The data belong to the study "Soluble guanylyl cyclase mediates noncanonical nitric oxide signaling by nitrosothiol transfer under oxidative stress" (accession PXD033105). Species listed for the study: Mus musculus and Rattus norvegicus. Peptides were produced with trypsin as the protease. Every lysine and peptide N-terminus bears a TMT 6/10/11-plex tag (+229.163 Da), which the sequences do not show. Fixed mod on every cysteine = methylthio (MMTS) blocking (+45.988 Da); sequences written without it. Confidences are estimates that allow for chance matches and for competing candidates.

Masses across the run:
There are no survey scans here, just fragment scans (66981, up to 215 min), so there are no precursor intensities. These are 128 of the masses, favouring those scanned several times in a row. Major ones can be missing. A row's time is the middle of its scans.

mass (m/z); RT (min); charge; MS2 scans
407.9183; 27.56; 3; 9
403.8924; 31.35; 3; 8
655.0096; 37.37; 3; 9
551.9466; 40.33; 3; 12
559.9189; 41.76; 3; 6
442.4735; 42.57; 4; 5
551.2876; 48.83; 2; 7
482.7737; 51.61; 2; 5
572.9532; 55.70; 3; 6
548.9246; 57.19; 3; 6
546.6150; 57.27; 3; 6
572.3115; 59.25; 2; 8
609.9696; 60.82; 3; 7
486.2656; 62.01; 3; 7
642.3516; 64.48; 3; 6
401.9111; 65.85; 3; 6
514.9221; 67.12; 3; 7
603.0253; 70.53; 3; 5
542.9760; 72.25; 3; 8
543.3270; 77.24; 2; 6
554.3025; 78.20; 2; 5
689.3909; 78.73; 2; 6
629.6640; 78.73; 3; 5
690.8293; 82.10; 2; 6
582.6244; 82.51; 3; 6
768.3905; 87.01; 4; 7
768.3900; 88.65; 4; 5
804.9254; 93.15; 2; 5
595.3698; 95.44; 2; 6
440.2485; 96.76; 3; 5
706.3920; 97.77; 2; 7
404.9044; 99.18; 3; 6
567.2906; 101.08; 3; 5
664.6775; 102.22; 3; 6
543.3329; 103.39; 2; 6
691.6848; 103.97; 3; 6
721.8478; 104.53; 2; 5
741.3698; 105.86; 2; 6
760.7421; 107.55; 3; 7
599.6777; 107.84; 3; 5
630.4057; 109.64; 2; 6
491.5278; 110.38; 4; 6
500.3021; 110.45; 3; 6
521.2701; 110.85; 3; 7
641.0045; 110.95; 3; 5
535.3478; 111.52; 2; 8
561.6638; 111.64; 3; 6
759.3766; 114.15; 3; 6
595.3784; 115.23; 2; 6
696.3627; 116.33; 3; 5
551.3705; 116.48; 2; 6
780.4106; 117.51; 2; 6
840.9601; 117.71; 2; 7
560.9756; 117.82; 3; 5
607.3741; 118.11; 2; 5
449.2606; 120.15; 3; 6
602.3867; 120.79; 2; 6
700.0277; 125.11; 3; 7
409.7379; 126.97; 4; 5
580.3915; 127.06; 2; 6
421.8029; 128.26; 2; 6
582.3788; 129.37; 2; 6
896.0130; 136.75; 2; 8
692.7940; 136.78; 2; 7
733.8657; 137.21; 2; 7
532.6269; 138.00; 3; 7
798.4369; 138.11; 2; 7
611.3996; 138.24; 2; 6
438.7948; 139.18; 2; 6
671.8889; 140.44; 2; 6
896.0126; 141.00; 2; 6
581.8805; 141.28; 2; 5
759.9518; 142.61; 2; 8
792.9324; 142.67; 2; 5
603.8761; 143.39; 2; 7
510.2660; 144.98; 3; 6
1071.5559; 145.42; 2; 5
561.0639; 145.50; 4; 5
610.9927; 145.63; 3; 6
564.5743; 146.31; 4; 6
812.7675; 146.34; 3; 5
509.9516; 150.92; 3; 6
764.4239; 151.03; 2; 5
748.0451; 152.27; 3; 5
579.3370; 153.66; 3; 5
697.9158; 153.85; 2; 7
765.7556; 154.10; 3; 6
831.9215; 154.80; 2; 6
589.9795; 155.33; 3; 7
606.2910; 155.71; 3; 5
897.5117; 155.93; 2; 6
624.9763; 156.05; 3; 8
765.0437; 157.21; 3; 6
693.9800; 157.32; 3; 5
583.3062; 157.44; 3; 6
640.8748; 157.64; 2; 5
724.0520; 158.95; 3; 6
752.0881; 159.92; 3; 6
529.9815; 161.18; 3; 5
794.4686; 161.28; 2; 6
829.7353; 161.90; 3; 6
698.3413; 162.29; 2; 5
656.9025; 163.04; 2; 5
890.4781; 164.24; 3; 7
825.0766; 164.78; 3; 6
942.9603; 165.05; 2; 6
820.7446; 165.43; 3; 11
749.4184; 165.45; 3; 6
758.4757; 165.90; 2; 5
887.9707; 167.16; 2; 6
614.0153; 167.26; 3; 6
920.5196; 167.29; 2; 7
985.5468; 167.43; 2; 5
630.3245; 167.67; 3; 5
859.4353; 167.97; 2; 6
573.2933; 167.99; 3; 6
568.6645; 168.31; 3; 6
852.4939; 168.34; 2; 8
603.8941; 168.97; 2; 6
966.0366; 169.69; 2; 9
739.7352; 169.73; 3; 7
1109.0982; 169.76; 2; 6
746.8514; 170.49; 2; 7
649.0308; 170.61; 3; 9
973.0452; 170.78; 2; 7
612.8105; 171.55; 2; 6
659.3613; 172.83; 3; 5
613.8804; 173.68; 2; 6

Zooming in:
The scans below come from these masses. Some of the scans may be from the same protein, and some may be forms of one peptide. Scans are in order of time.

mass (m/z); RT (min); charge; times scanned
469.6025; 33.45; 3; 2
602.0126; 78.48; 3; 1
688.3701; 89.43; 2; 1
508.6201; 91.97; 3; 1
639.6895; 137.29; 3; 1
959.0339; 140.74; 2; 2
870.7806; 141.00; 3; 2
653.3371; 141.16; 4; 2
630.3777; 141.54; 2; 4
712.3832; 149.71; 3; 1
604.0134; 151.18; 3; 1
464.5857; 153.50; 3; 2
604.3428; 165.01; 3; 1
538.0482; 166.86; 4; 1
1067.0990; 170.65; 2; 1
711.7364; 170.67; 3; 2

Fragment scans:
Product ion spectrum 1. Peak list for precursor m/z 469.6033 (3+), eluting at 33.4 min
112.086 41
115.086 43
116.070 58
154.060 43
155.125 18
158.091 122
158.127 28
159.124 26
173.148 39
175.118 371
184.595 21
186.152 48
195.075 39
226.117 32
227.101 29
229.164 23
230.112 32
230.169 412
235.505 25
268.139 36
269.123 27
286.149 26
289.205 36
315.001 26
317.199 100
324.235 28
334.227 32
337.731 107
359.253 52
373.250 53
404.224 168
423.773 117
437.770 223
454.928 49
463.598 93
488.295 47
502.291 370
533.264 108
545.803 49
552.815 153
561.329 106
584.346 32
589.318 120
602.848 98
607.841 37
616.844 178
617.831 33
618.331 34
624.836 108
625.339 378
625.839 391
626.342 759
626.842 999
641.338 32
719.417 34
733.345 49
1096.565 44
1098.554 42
Assignment: SKAEETQR, probability 0.99
Marked peaks: 175.118 -> y1, 404.224 -> y3, 533.264 -> y4, 733.345 -> y6, 545.803 -> y7^2, 317.199 -> b1, 337.731 -> b2^2, 373.250 -> b3^2, 437.770 -> b4^2, 502.291 -> b5^2, 552.815 -> b6^2, 616.844 -> b7^2, 158.091 -> y1-17, 286.149 -> y2-17, 607.841 -> b7-18^2, 289.205 -> a1, 463.598 -> prec-18^3, 112.086 -> immonium R-17, 230.169 -> whole tag

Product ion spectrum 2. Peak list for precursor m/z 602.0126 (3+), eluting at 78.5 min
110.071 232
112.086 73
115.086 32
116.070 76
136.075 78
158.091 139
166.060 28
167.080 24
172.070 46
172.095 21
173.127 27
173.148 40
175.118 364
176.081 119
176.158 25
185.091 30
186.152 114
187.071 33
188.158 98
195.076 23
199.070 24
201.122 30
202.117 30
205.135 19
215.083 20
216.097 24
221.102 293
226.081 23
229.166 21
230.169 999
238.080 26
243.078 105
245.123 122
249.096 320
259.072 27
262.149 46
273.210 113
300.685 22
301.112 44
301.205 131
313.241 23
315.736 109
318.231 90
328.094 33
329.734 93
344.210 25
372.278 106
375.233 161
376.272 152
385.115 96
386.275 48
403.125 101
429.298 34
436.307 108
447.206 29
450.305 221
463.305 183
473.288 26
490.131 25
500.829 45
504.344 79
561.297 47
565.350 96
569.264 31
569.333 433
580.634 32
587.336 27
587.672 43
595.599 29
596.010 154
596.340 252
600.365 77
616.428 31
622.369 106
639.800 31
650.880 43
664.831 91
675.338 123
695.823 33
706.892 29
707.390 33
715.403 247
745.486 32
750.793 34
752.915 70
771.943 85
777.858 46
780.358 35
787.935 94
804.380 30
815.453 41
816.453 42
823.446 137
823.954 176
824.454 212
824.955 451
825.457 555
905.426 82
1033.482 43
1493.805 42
Assignment: AKLQTENGELSR, probability 0.99
Marked peaks: 175.118 -> y1, 262.149 -> y2, 375.233 -> y3, 561.297 -> y5, 675.338 -> y6, 804.380 -> y7, 905.426 -> y8, 1033.482 -> y9, 301.205 -> b1, 329.734 -> b2^2, 386.275 -> b3^2, 450.305 -> b4^2, 500.829 -> b5^2, 565.350 -> b6^2, 622.369 -> b7^2, 650.880 -> b8^2, 715.403 -> b9^2, 771.943 -> b10^2, 815.453 -> b11^2, 158.091 -> y1-17, 245.123 -> y2-17, 706.892 -> b9-17^2, 273.210 -> a1, 596.010 -> prec-18^3, 596.340 -> prec-17^3, 301.112 -> int ENG, 112.086 -> immonium R-17, 230.169 -> whole tag, 707.390 -> b9-17^2 13C

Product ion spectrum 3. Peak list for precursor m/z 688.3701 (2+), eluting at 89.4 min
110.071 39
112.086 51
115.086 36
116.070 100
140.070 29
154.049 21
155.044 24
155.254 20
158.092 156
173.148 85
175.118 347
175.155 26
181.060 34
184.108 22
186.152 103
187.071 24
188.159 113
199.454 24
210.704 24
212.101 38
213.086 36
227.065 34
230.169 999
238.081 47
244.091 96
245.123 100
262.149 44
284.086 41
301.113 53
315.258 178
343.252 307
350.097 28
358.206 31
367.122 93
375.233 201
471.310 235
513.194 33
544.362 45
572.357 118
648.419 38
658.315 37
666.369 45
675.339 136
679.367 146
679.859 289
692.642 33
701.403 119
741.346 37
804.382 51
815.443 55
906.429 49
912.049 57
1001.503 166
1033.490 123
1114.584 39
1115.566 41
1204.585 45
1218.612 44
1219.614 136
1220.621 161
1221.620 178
Against scan 2, this peptide measures about 428.29 Da lighter. The peaks in common include that scan's y1, y2, y3, y6, y7 and y9.
Assignment: LQTENGELSR, probability 0.99
Marked peaks: 175.118 -> y1, 262.149 -> y2, 375.233 -> y3, 675.339 -> y6, 804.382 -> y7, 1033.490 -> y9, 343.252 -> b1, 471.310 -> b2, 572.357 -> b3, 701.403 -> b4, 815.443 -> b5, 1001.503 -> b7, 1114.584 -> b8, 158.092 -> y1-17, 245.123 -> y2-17, 358.206 -> y3-17, 658.315 -> y6-17, 315.258 -> a1, 544.362 -> a3, 679.367 -> prec-18^2, 679.859 -> prec-17^2, 187.071 -> int GE, 244.091 -> int EN, 301.113 -> int ENG, 112.086 -> immonium R-17, 230.169 -> whole tag

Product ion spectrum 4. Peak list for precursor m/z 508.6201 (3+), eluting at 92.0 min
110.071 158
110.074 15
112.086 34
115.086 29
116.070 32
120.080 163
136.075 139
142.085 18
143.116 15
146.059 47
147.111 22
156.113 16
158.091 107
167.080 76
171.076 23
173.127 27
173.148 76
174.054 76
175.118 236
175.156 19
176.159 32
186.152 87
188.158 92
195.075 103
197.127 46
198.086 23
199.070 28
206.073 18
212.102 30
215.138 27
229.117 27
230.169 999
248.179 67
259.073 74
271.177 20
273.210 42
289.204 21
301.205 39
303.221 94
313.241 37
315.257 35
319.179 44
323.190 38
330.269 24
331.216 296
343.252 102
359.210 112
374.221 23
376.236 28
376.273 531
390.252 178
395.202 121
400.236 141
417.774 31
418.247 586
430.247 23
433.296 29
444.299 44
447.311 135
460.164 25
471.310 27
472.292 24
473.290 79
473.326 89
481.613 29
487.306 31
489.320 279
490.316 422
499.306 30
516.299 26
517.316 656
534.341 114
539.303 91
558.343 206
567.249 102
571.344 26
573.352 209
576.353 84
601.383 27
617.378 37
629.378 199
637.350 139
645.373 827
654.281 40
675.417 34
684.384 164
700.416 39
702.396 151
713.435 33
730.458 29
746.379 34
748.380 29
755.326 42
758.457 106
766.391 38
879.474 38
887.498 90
Assignment: TSVQIEM[Oxidation]NK, probability 0.99
Marked peaks: 376.273 -> y1, 490.316 -> y2, 637.350 -> y3, 319.179 -> y3^2, 766.391 -> y4, 879.474 -> y5, 331.216 -> b1, 418.247 -> b2, 517.316 -> b3, 645.373 -> b4, 758.457 -> b5, 887.498 -> b6, 473.290 -> y2-17, 573.352 -> y3-64, 702.396 -> y4-64, 748.380 -> y4-18, 400.236 -> b2-18, 499.306 -> b3-18, 303.221 -> a1, 390.252 -> a2, 489.320 -> a3, 617.378 -> a4, 730.458 -> a5, 230.169 -> whole tag

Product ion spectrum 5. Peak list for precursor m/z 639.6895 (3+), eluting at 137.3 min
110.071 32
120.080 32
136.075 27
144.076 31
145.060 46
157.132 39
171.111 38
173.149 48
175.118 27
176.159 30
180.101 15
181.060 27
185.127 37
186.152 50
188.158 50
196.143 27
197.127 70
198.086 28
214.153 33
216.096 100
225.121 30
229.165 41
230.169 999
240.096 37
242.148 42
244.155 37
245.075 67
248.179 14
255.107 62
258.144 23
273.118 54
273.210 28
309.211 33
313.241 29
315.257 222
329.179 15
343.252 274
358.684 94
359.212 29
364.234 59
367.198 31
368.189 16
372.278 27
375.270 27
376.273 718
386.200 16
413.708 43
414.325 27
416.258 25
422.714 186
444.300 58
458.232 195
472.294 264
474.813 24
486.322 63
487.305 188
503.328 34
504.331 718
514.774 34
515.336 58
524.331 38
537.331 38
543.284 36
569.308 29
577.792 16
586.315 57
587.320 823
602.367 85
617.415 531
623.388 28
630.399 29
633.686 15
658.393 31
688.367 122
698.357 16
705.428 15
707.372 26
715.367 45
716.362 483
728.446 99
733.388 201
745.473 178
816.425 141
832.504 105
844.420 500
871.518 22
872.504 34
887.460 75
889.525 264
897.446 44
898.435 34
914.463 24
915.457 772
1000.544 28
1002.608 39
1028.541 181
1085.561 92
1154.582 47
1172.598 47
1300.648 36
Assignment: IEDEQALGSQLQK, probability 0.99
Marked peaks: 376.273 -> y1, 504.331 -> y2, 617.415 -> y3, 309.211 -> y3^2, 745.473 -> y4, 832.504 -> y5, 889.525 -> y6, 1002.608 -> y7, 537.331 -> y8^2, 343.252 -> b1, 472.294 -> b2, 587.320 -> b3, 716.362 -> b4, 844.420 -> b5, 915.457 -> b6, 1028.541 -> b7, 1085.561 -> b8, 1172.598 -> b9, 1300.648 -> b10, 486.322 -> y2-18, 487.305 -> y2-17, 244.155 -> y2-17^2, 728.446 -> y4-17, 871.518 -> y6-18, 872.504 -> y6-17, 569.308 -> b3-18, 698.357 -> b4-18, 897.446 -> b6-18, 898.435 -> b6-17, 1154.582 -> b9-18, 315.257 -> a1, 444.300 -> a2, 688.367 -> a4, 816.425 -> a5, 887.460 -> a6, 1000.544 -> a7, 633.686 -> prec-18^3, 145.060 -> int GS, 157.132 -> int AL-28, 171.111 -> int LG, 185.127 -> int AL, 198.086 -> int SQ-18, 214.153 -> int QL-28, 216.096 -> int SQ, 242.148 -> int QL, 245.075 -> int ED, 255.107 -> int GSQ-18, 258.144 -> int LGS, 273.118 -> int GSQ, 329.179 -> int SQL, 386.200 -> int LGSQ, 230.169 -> whole tag

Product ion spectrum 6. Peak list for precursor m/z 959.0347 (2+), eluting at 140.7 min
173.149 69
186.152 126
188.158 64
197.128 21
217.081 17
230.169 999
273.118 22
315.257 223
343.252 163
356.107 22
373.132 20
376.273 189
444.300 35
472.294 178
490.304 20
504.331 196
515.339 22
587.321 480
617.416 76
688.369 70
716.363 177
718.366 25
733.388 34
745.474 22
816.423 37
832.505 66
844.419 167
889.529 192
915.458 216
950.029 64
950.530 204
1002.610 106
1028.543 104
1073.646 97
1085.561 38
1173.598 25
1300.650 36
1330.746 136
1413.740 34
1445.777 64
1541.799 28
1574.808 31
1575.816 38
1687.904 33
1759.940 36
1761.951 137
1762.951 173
Same neutral mass as scan 5, in a different charge state, but 3 min later. Recurring here: that scan's b10, y1, y2, y3, y4, y5, y6 and y7.
Assignment: IEDEQALGSQLQK, probability 0.99
Marked peaks: 376.273 -> y1, 504.331 -> y2, 617.416 -> y3, 745.474 -> y4, 832.505 -> y5, 889.529 -> y6, 1002.610 -> y7, 1073.646 -> y8, 1330.746 -> y10, 1445.777 -> y11, 1574.808 -> y12, 343.252 -> b1, 472.294 -> b2, 587.321 -> b3, 716.363 -> b4, 844.419 -> b5, 915.458 -> b6, 1028.543 -> b7, 1085.561 -> b8, 1300.650 -> b10, 1413.740 -> b11, 1541.799 -> b12, 315.257 -> a1, 444.300 -> a2, 688.369 -> a4, 816.423 -> a5, 950.029 -> prec-18^2, 273.118 -> int GSQ, 373.132 -> int DEQ, 230.169 -> whole tag, 1575.816 -> y12 13C

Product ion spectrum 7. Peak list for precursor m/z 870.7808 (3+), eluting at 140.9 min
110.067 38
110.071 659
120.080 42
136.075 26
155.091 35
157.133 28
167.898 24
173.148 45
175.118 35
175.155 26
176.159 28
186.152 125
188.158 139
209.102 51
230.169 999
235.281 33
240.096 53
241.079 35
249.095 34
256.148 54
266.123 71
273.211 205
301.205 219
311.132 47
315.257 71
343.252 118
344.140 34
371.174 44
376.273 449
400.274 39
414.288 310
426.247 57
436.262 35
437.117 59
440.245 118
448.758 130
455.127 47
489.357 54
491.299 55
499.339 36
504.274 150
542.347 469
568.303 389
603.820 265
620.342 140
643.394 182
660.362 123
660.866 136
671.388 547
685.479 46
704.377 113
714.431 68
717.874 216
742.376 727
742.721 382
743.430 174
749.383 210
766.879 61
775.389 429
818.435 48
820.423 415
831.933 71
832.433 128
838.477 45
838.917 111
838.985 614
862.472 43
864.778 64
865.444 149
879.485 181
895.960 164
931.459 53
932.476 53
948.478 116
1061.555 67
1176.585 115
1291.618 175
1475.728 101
Assignment: ALQEAHQQALDDLQAEEDK, probability 0.99
Marked peaks: 376.273 -> y1, 491.299 -> y2, 620.342 -> y3, 749.383 -> y4, 820.423 -> y5, 948.478 -> y6, 1061.555 -> y7, 1176.585 -> y8, 1291.618 -> y9, 1475.728 -> y11, 301.205 -> b1, 414.288 -> b2, 542.347 -> b3, 671.388 -> b4, 879.485 -> b6, 440.245 -> b6^2, 504.274 -> b7^2, 568.303 -> b8^2, 603.820 -> b9^2, 660.362 -> b10^2, 717.874 -> b11^2, 775.389 -> b12^2, 831.933 -> b13^2, 895.960 -> b14^2, 931.459 -> y6-17, 766.879 -> b12-17^2, 273.211 -> a1, 643.394 -> a4, 864.778 -> prec-18^3, 209.102 -> int AH, 266.123 -> int HQ, 344.140 -> int LDD, 110.071 -> immonium H, 230.169 -> whole tag, 660.866 -> b10^2 13C, 832.433 -> b13^2 13C

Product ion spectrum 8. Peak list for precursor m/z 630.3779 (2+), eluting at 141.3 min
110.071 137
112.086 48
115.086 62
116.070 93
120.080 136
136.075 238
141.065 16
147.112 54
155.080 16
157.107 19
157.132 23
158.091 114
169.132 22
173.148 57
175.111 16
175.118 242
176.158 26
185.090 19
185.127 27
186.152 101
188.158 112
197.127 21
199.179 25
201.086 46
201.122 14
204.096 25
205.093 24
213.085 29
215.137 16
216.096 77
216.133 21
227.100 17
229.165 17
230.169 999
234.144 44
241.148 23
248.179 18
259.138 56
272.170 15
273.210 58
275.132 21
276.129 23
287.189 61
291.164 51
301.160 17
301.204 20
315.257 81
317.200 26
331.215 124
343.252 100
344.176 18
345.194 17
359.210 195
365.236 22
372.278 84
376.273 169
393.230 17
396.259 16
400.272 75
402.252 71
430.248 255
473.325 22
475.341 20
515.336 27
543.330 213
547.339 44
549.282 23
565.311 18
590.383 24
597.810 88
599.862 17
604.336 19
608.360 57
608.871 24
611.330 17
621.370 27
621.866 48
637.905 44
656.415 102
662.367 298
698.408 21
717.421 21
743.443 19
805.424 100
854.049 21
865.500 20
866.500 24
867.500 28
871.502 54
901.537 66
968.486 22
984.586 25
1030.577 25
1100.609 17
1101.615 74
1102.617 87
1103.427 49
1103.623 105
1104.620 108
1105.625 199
Assignment: EALISQLTR, probability 0.99
Marked peaks: 175.118 -> y1, 604.336 -> y5, 717.421 -> y6, 901.537 -> y8, 359.210 -> b1, 430.248 -> b2, 543.330 -> b3, 656.415 -> b4, 743.443 -> b5, 871.502 -> b6, 984.586 -> b7, 157.107 -> y1-18, 158.091 -> y1-17, 259.138 -> y2-17, 331.215 -> a1, 402.252 -> a2, 515.336 -> a3, 621.370 -> prec-18^2, 621.866 -> prec-17^2, 112.086 -> immonium R-17, 230.169 -> whole tag

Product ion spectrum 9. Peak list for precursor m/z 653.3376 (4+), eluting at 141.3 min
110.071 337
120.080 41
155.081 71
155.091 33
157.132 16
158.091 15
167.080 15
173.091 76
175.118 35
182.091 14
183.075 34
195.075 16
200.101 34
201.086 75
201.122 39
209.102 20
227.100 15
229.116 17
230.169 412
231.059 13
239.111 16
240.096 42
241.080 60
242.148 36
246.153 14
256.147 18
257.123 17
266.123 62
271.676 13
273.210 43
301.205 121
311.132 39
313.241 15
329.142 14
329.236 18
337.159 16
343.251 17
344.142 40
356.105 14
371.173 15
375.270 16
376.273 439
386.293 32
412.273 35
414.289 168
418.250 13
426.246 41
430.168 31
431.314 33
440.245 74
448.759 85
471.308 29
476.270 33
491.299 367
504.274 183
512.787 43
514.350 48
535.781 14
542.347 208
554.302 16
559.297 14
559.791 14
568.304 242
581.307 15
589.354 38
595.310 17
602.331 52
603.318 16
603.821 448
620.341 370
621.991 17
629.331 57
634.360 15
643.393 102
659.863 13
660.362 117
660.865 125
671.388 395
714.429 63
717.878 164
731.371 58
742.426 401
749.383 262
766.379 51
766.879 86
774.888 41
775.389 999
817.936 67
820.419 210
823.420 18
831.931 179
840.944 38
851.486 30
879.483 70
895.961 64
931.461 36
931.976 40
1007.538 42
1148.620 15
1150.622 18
Same neutral mass as scan 7, at another charge and at about the same time. Recurring here: that scan's b12^2, b13^2, b14^2, y1, y2, y3, y4 and y5.
Assignment: ALQEAHQQALDDLQAEEDK, probability 0.99
Marked peaks: 376.273 -> y1, 491.299 -> y2, 246.153 -> y2^2, 620.341 -> y3, 749.383 -> y4, 820.419 -> y5, 301.205 -> b1, 414.289 -> b2, 542.347 -> b3, 671.388 -> b4, 742.426 -> b5, 879.483 -> b6, 440.245 -> b6^2, 1007.538 -> b7, 504.274 -> b7^2, 568.304 -> b8^2, 603.821 -> b9^2, 660.362 -> b10^2, 717.878 -> b11^2, 775.389 -> b12^2, 831.931 -> b13^2, 895.961 -> b14^2, 602.331 -> y3-18, 603.318 -> y3-17, 731.371 -> y4-18, 559.297 -> b8-18^2, 559.791 -> b8-17^2, 595.310 -> b9-17^2, 766.379 -> b12-18^2, 766.879 -> b12-17^2, 823.420 -> b13-17^2, 273.210 -> a1, 386.293 -> a2, 514.350 -> a3, 643.393 -> a4, 714.429 -> a5, 851.486 -> a6, 173.091 -> int EA-28, 183.075 -> int EA-18, 200.101 -> int QA, 201.086 -> int EA, 201.122 -> int LD-28, 209.102 -> int AH, 229.116 -> int LD, 231.059 -> int DD, 242.148 -> int LQ, 257.123 -> int QQ, 266.123 -> int HQ, 311.132 -> int QEA-18, 329.142 -> int QEA, 337.159 -> int AHQ, 344.142 -> int LDD, 110.071 -> immonium H, 230.169 -> whole tag, 660.865 -> b10^2 13C

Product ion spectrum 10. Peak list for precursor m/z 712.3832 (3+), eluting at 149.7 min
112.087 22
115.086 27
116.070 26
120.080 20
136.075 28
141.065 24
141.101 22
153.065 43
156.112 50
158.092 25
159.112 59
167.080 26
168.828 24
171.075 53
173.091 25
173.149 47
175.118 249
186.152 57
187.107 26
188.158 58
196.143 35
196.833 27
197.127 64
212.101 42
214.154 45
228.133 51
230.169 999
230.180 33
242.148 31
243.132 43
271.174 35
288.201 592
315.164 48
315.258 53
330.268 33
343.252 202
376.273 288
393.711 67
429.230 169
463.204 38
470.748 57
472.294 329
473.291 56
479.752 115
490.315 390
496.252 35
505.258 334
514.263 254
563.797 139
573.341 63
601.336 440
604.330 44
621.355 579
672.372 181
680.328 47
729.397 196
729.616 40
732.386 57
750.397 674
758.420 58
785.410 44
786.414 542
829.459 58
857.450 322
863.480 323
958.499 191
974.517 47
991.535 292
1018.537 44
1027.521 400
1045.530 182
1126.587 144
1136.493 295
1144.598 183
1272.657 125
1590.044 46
Assignment: LEEAGGATSVQIEMNK, probability 0.99
Marked peaks: 376.273 -> y1, 490.315 -> y2, 621.355 -> y3, 750.397 -> y4, 863.480 -> y5, 991.535 -> y6, 732.386 -> y12^2, 343.252 -> b1, 472.294 -> b2, 601.336 -> b3, 672.372 -> b4, 729.397 -> b5, 786.414 -> b6, 857.450 -> b7, 958.499 -> b8, 1045.530 -> b9, 1144.598 -> b10, 1272.657 -> b11, 473.291 -> y2-17, 604.330 -> y3-17, 974.517 -> y6-17, 1027.521 -> b9-18, 1126.587 -> b10-18, 315.258 -> a1, 573.341 -> a3, 758.420 -> a6, 829.459 -> a7, 159.112 -> int SV-28, 173.091 -> int AT, 187.107 -> int SV, 214.154 -> int QI-28, 228.133 -> int VQ, 242.148 -> int QI, 243.132 -> int IE, 315.164 -> int SVQ, 230.169 -> whole tag

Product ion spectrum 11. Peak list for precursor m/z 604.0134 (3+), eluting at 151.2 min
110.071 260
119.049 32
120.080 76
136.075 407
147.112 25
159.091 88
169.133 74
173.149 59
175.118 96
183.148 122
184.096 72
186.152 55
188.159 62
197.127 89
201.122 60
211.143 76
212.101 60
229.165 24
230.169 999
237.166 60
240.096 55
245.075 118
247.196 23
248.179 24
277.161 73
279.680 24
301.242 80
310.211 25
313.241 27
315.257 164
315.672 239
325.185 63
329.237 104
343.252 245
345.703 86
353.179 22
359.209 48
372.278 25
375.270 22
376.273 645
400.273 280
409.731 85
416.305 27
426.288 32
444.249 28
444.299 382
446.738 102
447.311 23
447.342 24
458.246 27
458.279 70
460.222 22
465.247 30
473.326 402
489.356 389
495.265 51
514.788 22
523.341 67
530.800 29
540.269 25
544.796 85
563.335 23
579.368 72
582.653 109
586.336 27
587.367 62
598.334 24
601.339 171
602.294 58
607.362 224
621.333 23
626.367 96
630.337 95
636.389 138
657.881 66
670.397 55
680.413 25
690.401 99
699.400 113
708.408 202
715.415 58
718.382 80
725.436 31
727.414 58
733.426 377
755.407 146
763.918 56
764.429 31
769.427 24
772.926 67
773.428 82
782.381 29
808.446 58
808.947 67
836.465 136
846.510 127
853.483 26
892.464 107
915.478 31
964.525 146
Assignment: LTYTQQLEDLK, probability 0.99
Marked peaks: 376.273 -> y1, 489.356 -> y2, 733.426 -> y4, 846.510 -> y5, 343.252 -> b1, 444.299 -> b2, 607.362 -> b3, 708.408 -> b4, 836.465 -> b5, 964.525 -> b6, 715.415 -> y4-18, 426.288 -> b2-18, 690.401 -> b4-18, 315.257 -> a1, 416.305 -> a2, 579.368 -> a3, 680.413 -> a4, 598.334 -> prec-17^3, 136.075 -> immonium Y, 230.169 -> whole tag
Apparently also in the isolation window: VAPEEHPVLLTEAPLNPK, 4+, precursor 603.85. Ions: 400.273 -> b2, 473.326 -> y2, 587.367 -> y3, 626.367 -> b4, 755.407 -> b5, 892.464 -> b6

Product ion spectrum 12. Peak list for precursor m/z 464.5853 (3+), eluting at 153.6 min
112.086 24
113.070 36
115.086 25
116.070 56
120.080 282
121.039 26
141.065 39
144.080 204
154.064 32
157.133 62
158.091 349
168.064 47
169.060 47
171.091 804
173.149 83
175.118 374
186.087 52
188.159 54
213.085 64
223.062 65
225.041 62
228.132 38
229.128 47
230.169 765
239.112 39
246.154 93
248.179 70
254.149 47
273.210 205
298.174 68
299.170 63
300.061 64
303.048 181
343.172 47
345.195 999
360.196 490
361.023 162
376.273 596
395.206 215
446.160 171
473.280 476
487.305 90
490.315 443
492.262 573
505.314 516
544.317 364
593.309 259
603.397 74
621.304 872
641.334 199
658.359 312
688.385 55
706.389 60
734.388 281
Assignment: DFELNALNAR, probability 0.99
Marked peaks: 175.118 -> y1, 246.154 -> y2, 360.196 -> y3, 473.280 -> y4, 544.317 -> y5, 658.359 -> y6, 345.195 -> b1, 492.262 -> b2, 621.304 -> b3, 734.388 -> b4, 158.091 -> y1-17, 229.128 -> y2-17, 343.172 -> y3-17, 641.334 -> y6-17, 593.309 -> a3, 706.389 -> a4, 186.087 -> int NA, 228.132 -> int LN, 299.170 -> int LNA, 112.086 -> immonium R-17, 120.080 -> immonium F, 230.169 -> whole tag

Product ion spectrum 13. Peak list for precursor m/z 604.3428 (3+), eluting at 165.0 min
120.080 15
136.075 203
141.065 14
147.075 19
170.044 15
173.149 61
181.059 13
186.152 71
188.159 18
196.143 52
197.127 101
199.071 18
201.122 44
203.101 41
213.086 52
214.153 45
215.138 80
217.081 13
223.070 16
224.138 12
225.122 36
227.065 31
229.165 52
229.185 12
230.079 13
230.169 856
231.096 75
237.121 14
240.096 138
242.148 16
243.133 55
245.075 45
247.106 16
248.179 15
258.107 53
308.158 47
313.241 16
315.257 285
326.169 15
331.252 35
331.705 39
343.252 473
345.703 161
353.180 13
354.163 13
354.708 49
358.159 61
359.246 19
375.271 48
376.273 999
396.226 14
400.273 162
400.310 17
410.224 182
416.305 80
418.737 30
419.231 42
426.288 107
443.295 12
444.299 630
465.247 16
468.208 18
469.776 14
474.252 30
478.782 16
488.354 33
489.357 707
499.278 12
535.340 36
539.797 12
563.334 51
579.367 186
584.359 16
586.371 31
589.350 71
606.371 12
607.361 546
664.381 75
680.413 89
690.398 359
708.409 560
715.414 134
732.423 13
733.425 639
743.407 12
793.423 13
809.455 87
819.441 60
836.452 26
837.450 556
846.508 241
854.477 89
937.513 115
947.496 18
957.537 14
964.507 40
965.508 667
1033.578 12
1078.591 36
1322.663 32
Against scan 11, this peptide measures about 0.99 Da heavier. The peaks in common include scan 11's b1, b2, b3, b4, y1, y2, y4 and y5. Shifted by that mass: scan 11's b5 to 837.450, b6 to 965.508.
Assignment: LTYTQ[Deamidated]QLEDLK, probability 0.98
Marked peaks: 376.273 -> y1, 489.357 -> y2, 733.425 -> y4, 846.508 -> y5, 343.252 -> b1, 444.299 -> b2, 607.361 -> b3, 708.409 -> b4, 837.450 -> b5, 965.508 -> b6, 1078.591 -> b7, 1322.663 -> b9, 359.246 -> y1-17, 586.371 -> y3-18, 715.414 -> y4-18, 957.537 -> y6-17, 478.782 -> y6-18^2, 426.288 -> b2-18, 589.350 -> b3-18, 690.398 -> b4-18, 819.441 -> b5-18, 947.496 -> b6-18, 315.257 -> a1, 416.305 -> a2, 579.367 -> a3, 680.413 -> a4, 809.455 -> a5, 937.513 -> a6, 203.101 -> int TQ[Deamidated]-28, 213.086 -> int TQ[Deamidated]-18, 214.153 -> int QL-28, 215.138 -> int LE-28, 217.081 -> int ED-28, 225.122 -> int LE-18, 227.065 -> int ED-18, 231.096 -> int TQ[Deamidated], 242.148 -> int QL, 243.133 -> int LE, 245.075 -> int ED, 258.107 -> int Q[Deamidated]Q, 358.159 -> int LED, 136.075 -> immonium Y, 230.169 -> whole tag

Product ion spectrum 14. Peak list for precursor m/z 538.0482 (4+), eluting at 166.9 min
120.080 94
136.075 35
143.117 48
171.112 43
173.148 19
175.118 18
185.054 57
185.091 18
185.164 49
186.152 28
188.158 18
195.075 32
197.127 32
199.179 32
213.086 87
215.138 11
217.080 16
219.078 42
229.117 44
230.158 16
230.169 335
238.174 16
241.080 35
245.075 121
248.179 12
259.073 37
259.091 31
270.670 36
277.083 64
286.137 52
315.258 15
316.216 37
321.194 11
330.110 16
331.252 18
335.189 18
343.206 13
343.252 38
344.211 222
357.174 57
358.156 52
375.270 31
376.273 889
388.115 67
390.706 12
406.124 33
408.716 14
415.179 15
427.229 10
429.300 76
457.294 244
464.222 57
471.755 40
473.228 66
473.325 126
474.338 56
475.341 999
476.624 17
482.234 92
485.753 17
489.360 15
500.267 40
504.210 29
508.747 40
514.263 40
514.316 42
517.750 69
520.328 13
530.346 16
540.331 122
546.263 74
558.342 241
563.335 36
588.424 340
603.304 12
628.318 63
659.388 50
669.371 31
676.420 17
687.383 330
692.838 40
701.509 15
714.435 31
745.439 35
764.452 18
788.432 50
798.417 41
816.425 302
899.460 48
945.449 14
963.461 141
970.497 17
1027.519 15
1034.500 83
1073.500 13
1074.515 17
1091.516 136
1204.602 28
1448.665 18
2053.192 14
Assignment: NLTEEM[Oxidation]AGLDEIIVK, probability 0.99
Marked peaks: 376.273 -> y1, 475.341 -> y2, 238.174 -> y2^2, 588.424 -> y3, 701.509 -> y4, 344.211 -> b1, 457.294 -> b2, 558.342 -> b3, 687.383 -> b4, 816.425 -> b5, 963.461 -> b6, 1034.500 -> b7, 1091.516 -> b8, 1204.602 -> b9, 1448.665 -> b11, 540.331 -> b3-18, 669.371 -> b4-18, 798.417 -> b5-18, 899.460 -> b6-64, 945.449 -> b6-18, 970.497 -> b7-64, 1027.519 -> b8-64, 1073.500 -> b8-18, 316.216 -> a1, 429.300 -> a2, 530.346 -> a3, 659.388 -> a4, 788.432 -> a5, 143.117 -> int GL-28, 171.112 -> int GL, 197.127 -> int LT-18, 215.138 -> int LT, 217.080 -> int DE-28, 219.078 -> int M[Oxidation]A, 229.117 -> int LD, 241.080 -> int EE-18, 245.075 -> int DE, 259.073 -> int EM[Oxidation]-18, 259.091 -> int EE, 277.083 -> int EM[Oxidation], 286.137 -> int GLD, 357.174 -> int AGLD, 358.156 -> int LDE, 388.115 -> int EEM[Oxidation]-18, 406.124 -> int EEM[Oxidation], 415.179 -> int GLDE, 230.169 -> whole tag

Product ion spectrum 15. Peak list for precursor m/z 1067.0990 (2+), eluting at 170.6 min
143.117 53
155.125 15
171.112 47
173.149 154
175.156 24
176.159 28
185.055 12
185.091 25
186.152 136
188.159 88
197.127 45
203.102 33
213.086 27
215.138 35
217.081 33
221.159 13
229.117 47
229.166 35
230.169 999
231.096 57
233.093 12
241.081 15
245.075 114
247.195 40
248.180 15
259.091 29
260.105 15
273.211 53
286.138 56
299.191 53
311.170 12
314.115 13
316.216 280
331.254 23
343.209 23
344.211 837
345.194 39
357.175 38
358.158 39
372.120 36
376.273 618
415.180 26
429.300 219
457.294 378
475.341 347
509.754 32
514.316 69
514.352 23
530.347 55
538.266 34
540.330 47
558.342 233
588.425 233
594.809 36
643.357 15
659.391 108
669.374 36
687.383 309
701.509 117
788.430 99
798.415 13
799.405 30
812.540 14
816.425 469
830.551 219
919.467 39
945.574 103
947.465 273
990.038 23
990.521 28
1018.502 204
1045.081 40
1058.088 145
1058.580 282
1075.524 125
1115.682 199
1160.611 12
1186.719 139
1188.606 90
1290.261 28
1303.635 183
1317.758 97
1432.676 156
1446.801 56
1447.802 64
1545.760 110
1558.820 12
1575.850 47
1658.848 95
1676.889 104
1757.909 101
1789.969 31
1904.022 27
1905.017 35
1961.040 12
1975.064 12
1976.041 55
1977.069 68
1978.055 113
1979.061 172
Against scan 14, the neutral mass is about 15.98 Da lighter. Shared peaks include scan 14's b2, b3, b4, b5, y1, y2, y3 and y4. Moved by the same mass: scan 14's b6 to 947.465, b7 to 1018.502, b8 to 1075.524, b9 to 1188.606, b11 to 1432.676.
Assignment: NLTEEMAGLDEIIVK, probability 0.90
Marked peaks: 376.273 -> y1, 475.341 -> y2, 588.425 -> y3, 701.509 -> y4, 830.551 -> y5, 945.574 -> y6, 1115.682 -> y8, 1186.719 -> y9, 1317.758 -> y10, 1446.801 -> y11, 1575.850 -> y12, 788.430 -> y12^2, 1676.889 -> y13, 1789.969 -> y14, 344.211 -> b1, 457.294 -> b2, 558.342 -> b3, 687.383 -> b4, 816.425 -> b5, 947.465 -> b6, 1018.502 -> b7, 1075.524 -> b8, 1188.606 -> b9, 1303.635 -> b10, 1432.676 -> b11, 1545.760 -> b12, 1658.848 -> b13, 1757.909 -> b14, 812.540 -> y5-18, 1558.820 -> y12-17, 540.330 -> b3-18, 669.374 -> b4-18, 798.415 -> b5-18, 799.405 -> b5-17, 316.216 -> a1, 429.300 -> a2, 530.347 -> a3, 659.391 -> a4, 919.467 -> a6, 1160.611 -> a9, 1058.088 -> prec-18^2, 1058.580 -> prec-17^2, 143.117 -> int GL-28, 171.112 -> int GL, 197.127 -> int LT-18, 203.102 -> int TE-28, 213.086 -> int TE-18, 215.138 -> int LT, 217.081 -> int DE-28, 229.117 -> int LD, 231.096 -> int TE, 241.081 -> int EE-18, 245.075 -> int DE, 259.091 -> int EE, 260.105 -> int MAG, 286.138 -> int GLD, 357.175 -> int AGLD, 358.158 -> int LDE, 415.180 -> int GLDE, 230.169 -> whole tag, 1447.802 -> y11 13C

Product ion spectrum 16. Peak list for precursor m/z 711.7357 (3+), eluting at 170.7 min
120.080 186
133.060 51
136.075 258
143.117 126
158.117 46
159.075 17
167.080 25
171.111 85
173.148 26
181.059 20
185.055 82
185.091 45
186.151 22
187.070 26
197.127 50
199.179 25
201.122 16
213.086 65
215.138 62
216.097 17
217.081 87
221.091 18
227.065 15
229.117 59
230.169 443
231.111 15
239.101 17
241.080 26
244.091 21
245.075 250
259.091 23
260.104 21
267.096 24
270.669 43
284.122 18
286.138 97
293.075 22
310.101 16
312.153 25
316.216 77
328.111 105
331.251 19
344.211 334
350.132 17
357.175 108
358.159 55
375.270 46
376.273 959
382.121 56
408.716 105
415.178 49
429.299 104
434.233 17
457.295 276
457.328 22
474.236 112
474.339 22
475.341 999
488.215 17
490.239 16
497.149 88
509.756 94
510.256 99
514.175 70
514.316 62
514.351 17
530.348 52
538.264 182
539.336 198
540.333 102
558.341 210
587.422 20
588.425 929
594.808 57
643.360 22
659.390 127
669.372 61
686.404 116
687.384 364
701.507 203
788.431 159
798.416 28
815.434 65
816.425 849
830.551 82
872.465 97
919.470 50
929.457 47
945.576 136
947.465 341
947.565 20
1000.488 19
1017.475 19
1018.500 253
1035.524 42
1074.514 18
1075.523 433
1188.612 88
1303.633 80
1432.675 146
Same neutral mass as scan 15, at another charge and at about the same time. Shared peaks include that scan's b11, y1, y2, y3, y4, y5, y6 and y12^2.
Assignment: NLTEEMAGLDEIIVK, probability 0.90
Marked peaks: 376.273 -> y1, 475.341 -> y2, 588.425 -> y3, 701.507 -> y4, 830.551 -> y5, 945.576 -> y6, 788.431 -> y12^2, 344.211 -> b1, 457.295 -> b2, 558.341 -> b3, 687.384 -> b4, 816.425 -> b5, 947.465 -> b6, 1018.500 -> b7, 1075.523 -> b8, 1188.612 -> b9, 1303.633 -> b10, 1432.675 -> b11, 457.328 -> y2-18, 540.333 -> b3-18, 669.372 -> b4-18, 798.416 -> b5-18, 929.457 -> b6-18, 1000.488 -> b7-18, 316.216 -> a1, 429.299 -> a2, 530.348 -> a3, 659.390 -> a4, 919.470 -> a6, 143.117 -> int GL-28, 171.111 -> int GL, 197.127 -> int LT-18, 201.122 -> int LD-28, 215.138 -> int LT, 217.081 -> int DE-28, 227.065 -> int DE-18, 229.117 -> int LD, 241.080 -> int EE-18, 245.075 -> int DE, 259.091 -> int EE, 260.104 -> int MAG, 286.138 -> int GLD, 357.175 -> int AGLD, 358.159 -> int LDE, 415.178 -> int GLDE, 230.169 -> whole tag

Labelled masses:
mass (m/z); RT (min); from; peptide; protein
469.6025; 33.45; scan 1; SKAEETQR; Myh7
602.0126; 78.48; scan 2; AKLQTENGELSR; Myh7
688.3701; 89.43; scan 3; LQTENGELSR; Myh7
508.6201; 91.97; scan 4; TSVQIEM[Oxidation]NK; Myh7 (or a close relative)
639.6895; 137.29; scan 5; IEDEQALGSQLQK; Myh7
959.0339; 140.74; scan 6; IEDEQALGSQLQK; Myh7
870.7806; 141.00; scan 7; ALQEAHQQALDDLQAEEDK; Myh7 (or a close relative)
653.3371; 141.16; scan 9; ALQEAHQQALDDLQAEEDK; Myh7 (or a close relative)
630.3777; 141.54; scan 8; EALISQLTR; Myh7 (or a close relative)
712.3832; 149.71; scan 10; LEEAGGATSVQIEMNK; Myh7 (or a close relative)
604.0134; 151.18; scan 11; LTYTQQLEDLK; Myh7
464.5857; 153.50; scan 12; DFELNALNAR; Myh7
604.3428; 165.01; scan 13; LTYTQ[Deamidated]QLEDLK; Myh7
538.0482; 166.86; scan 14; NLTEEM[Oxidation]AGLDEIIVK; Myh7
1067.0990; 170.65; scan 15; NLTEEMAGLDEIIVK; Myh7
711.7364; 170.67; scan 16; NLTEEMAGLDEIIVK; Myh7

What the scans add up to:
- Scans 1, 2, 3, 4, 5, 6, 7, 8, 9, 10, 11, 12, 13, 14, 15 and 16: 11 peptides of Myosin-7 (Myh7, P02564, Rattus norvegicus). These scans cover residues 977-991, 998-1016, 1084-1106, 1150-1165, 1261-1268, 1278-1289, 1295-1303 and 1306-1316 of its 1935 residues. 4 of the peptides could also come from a close relative.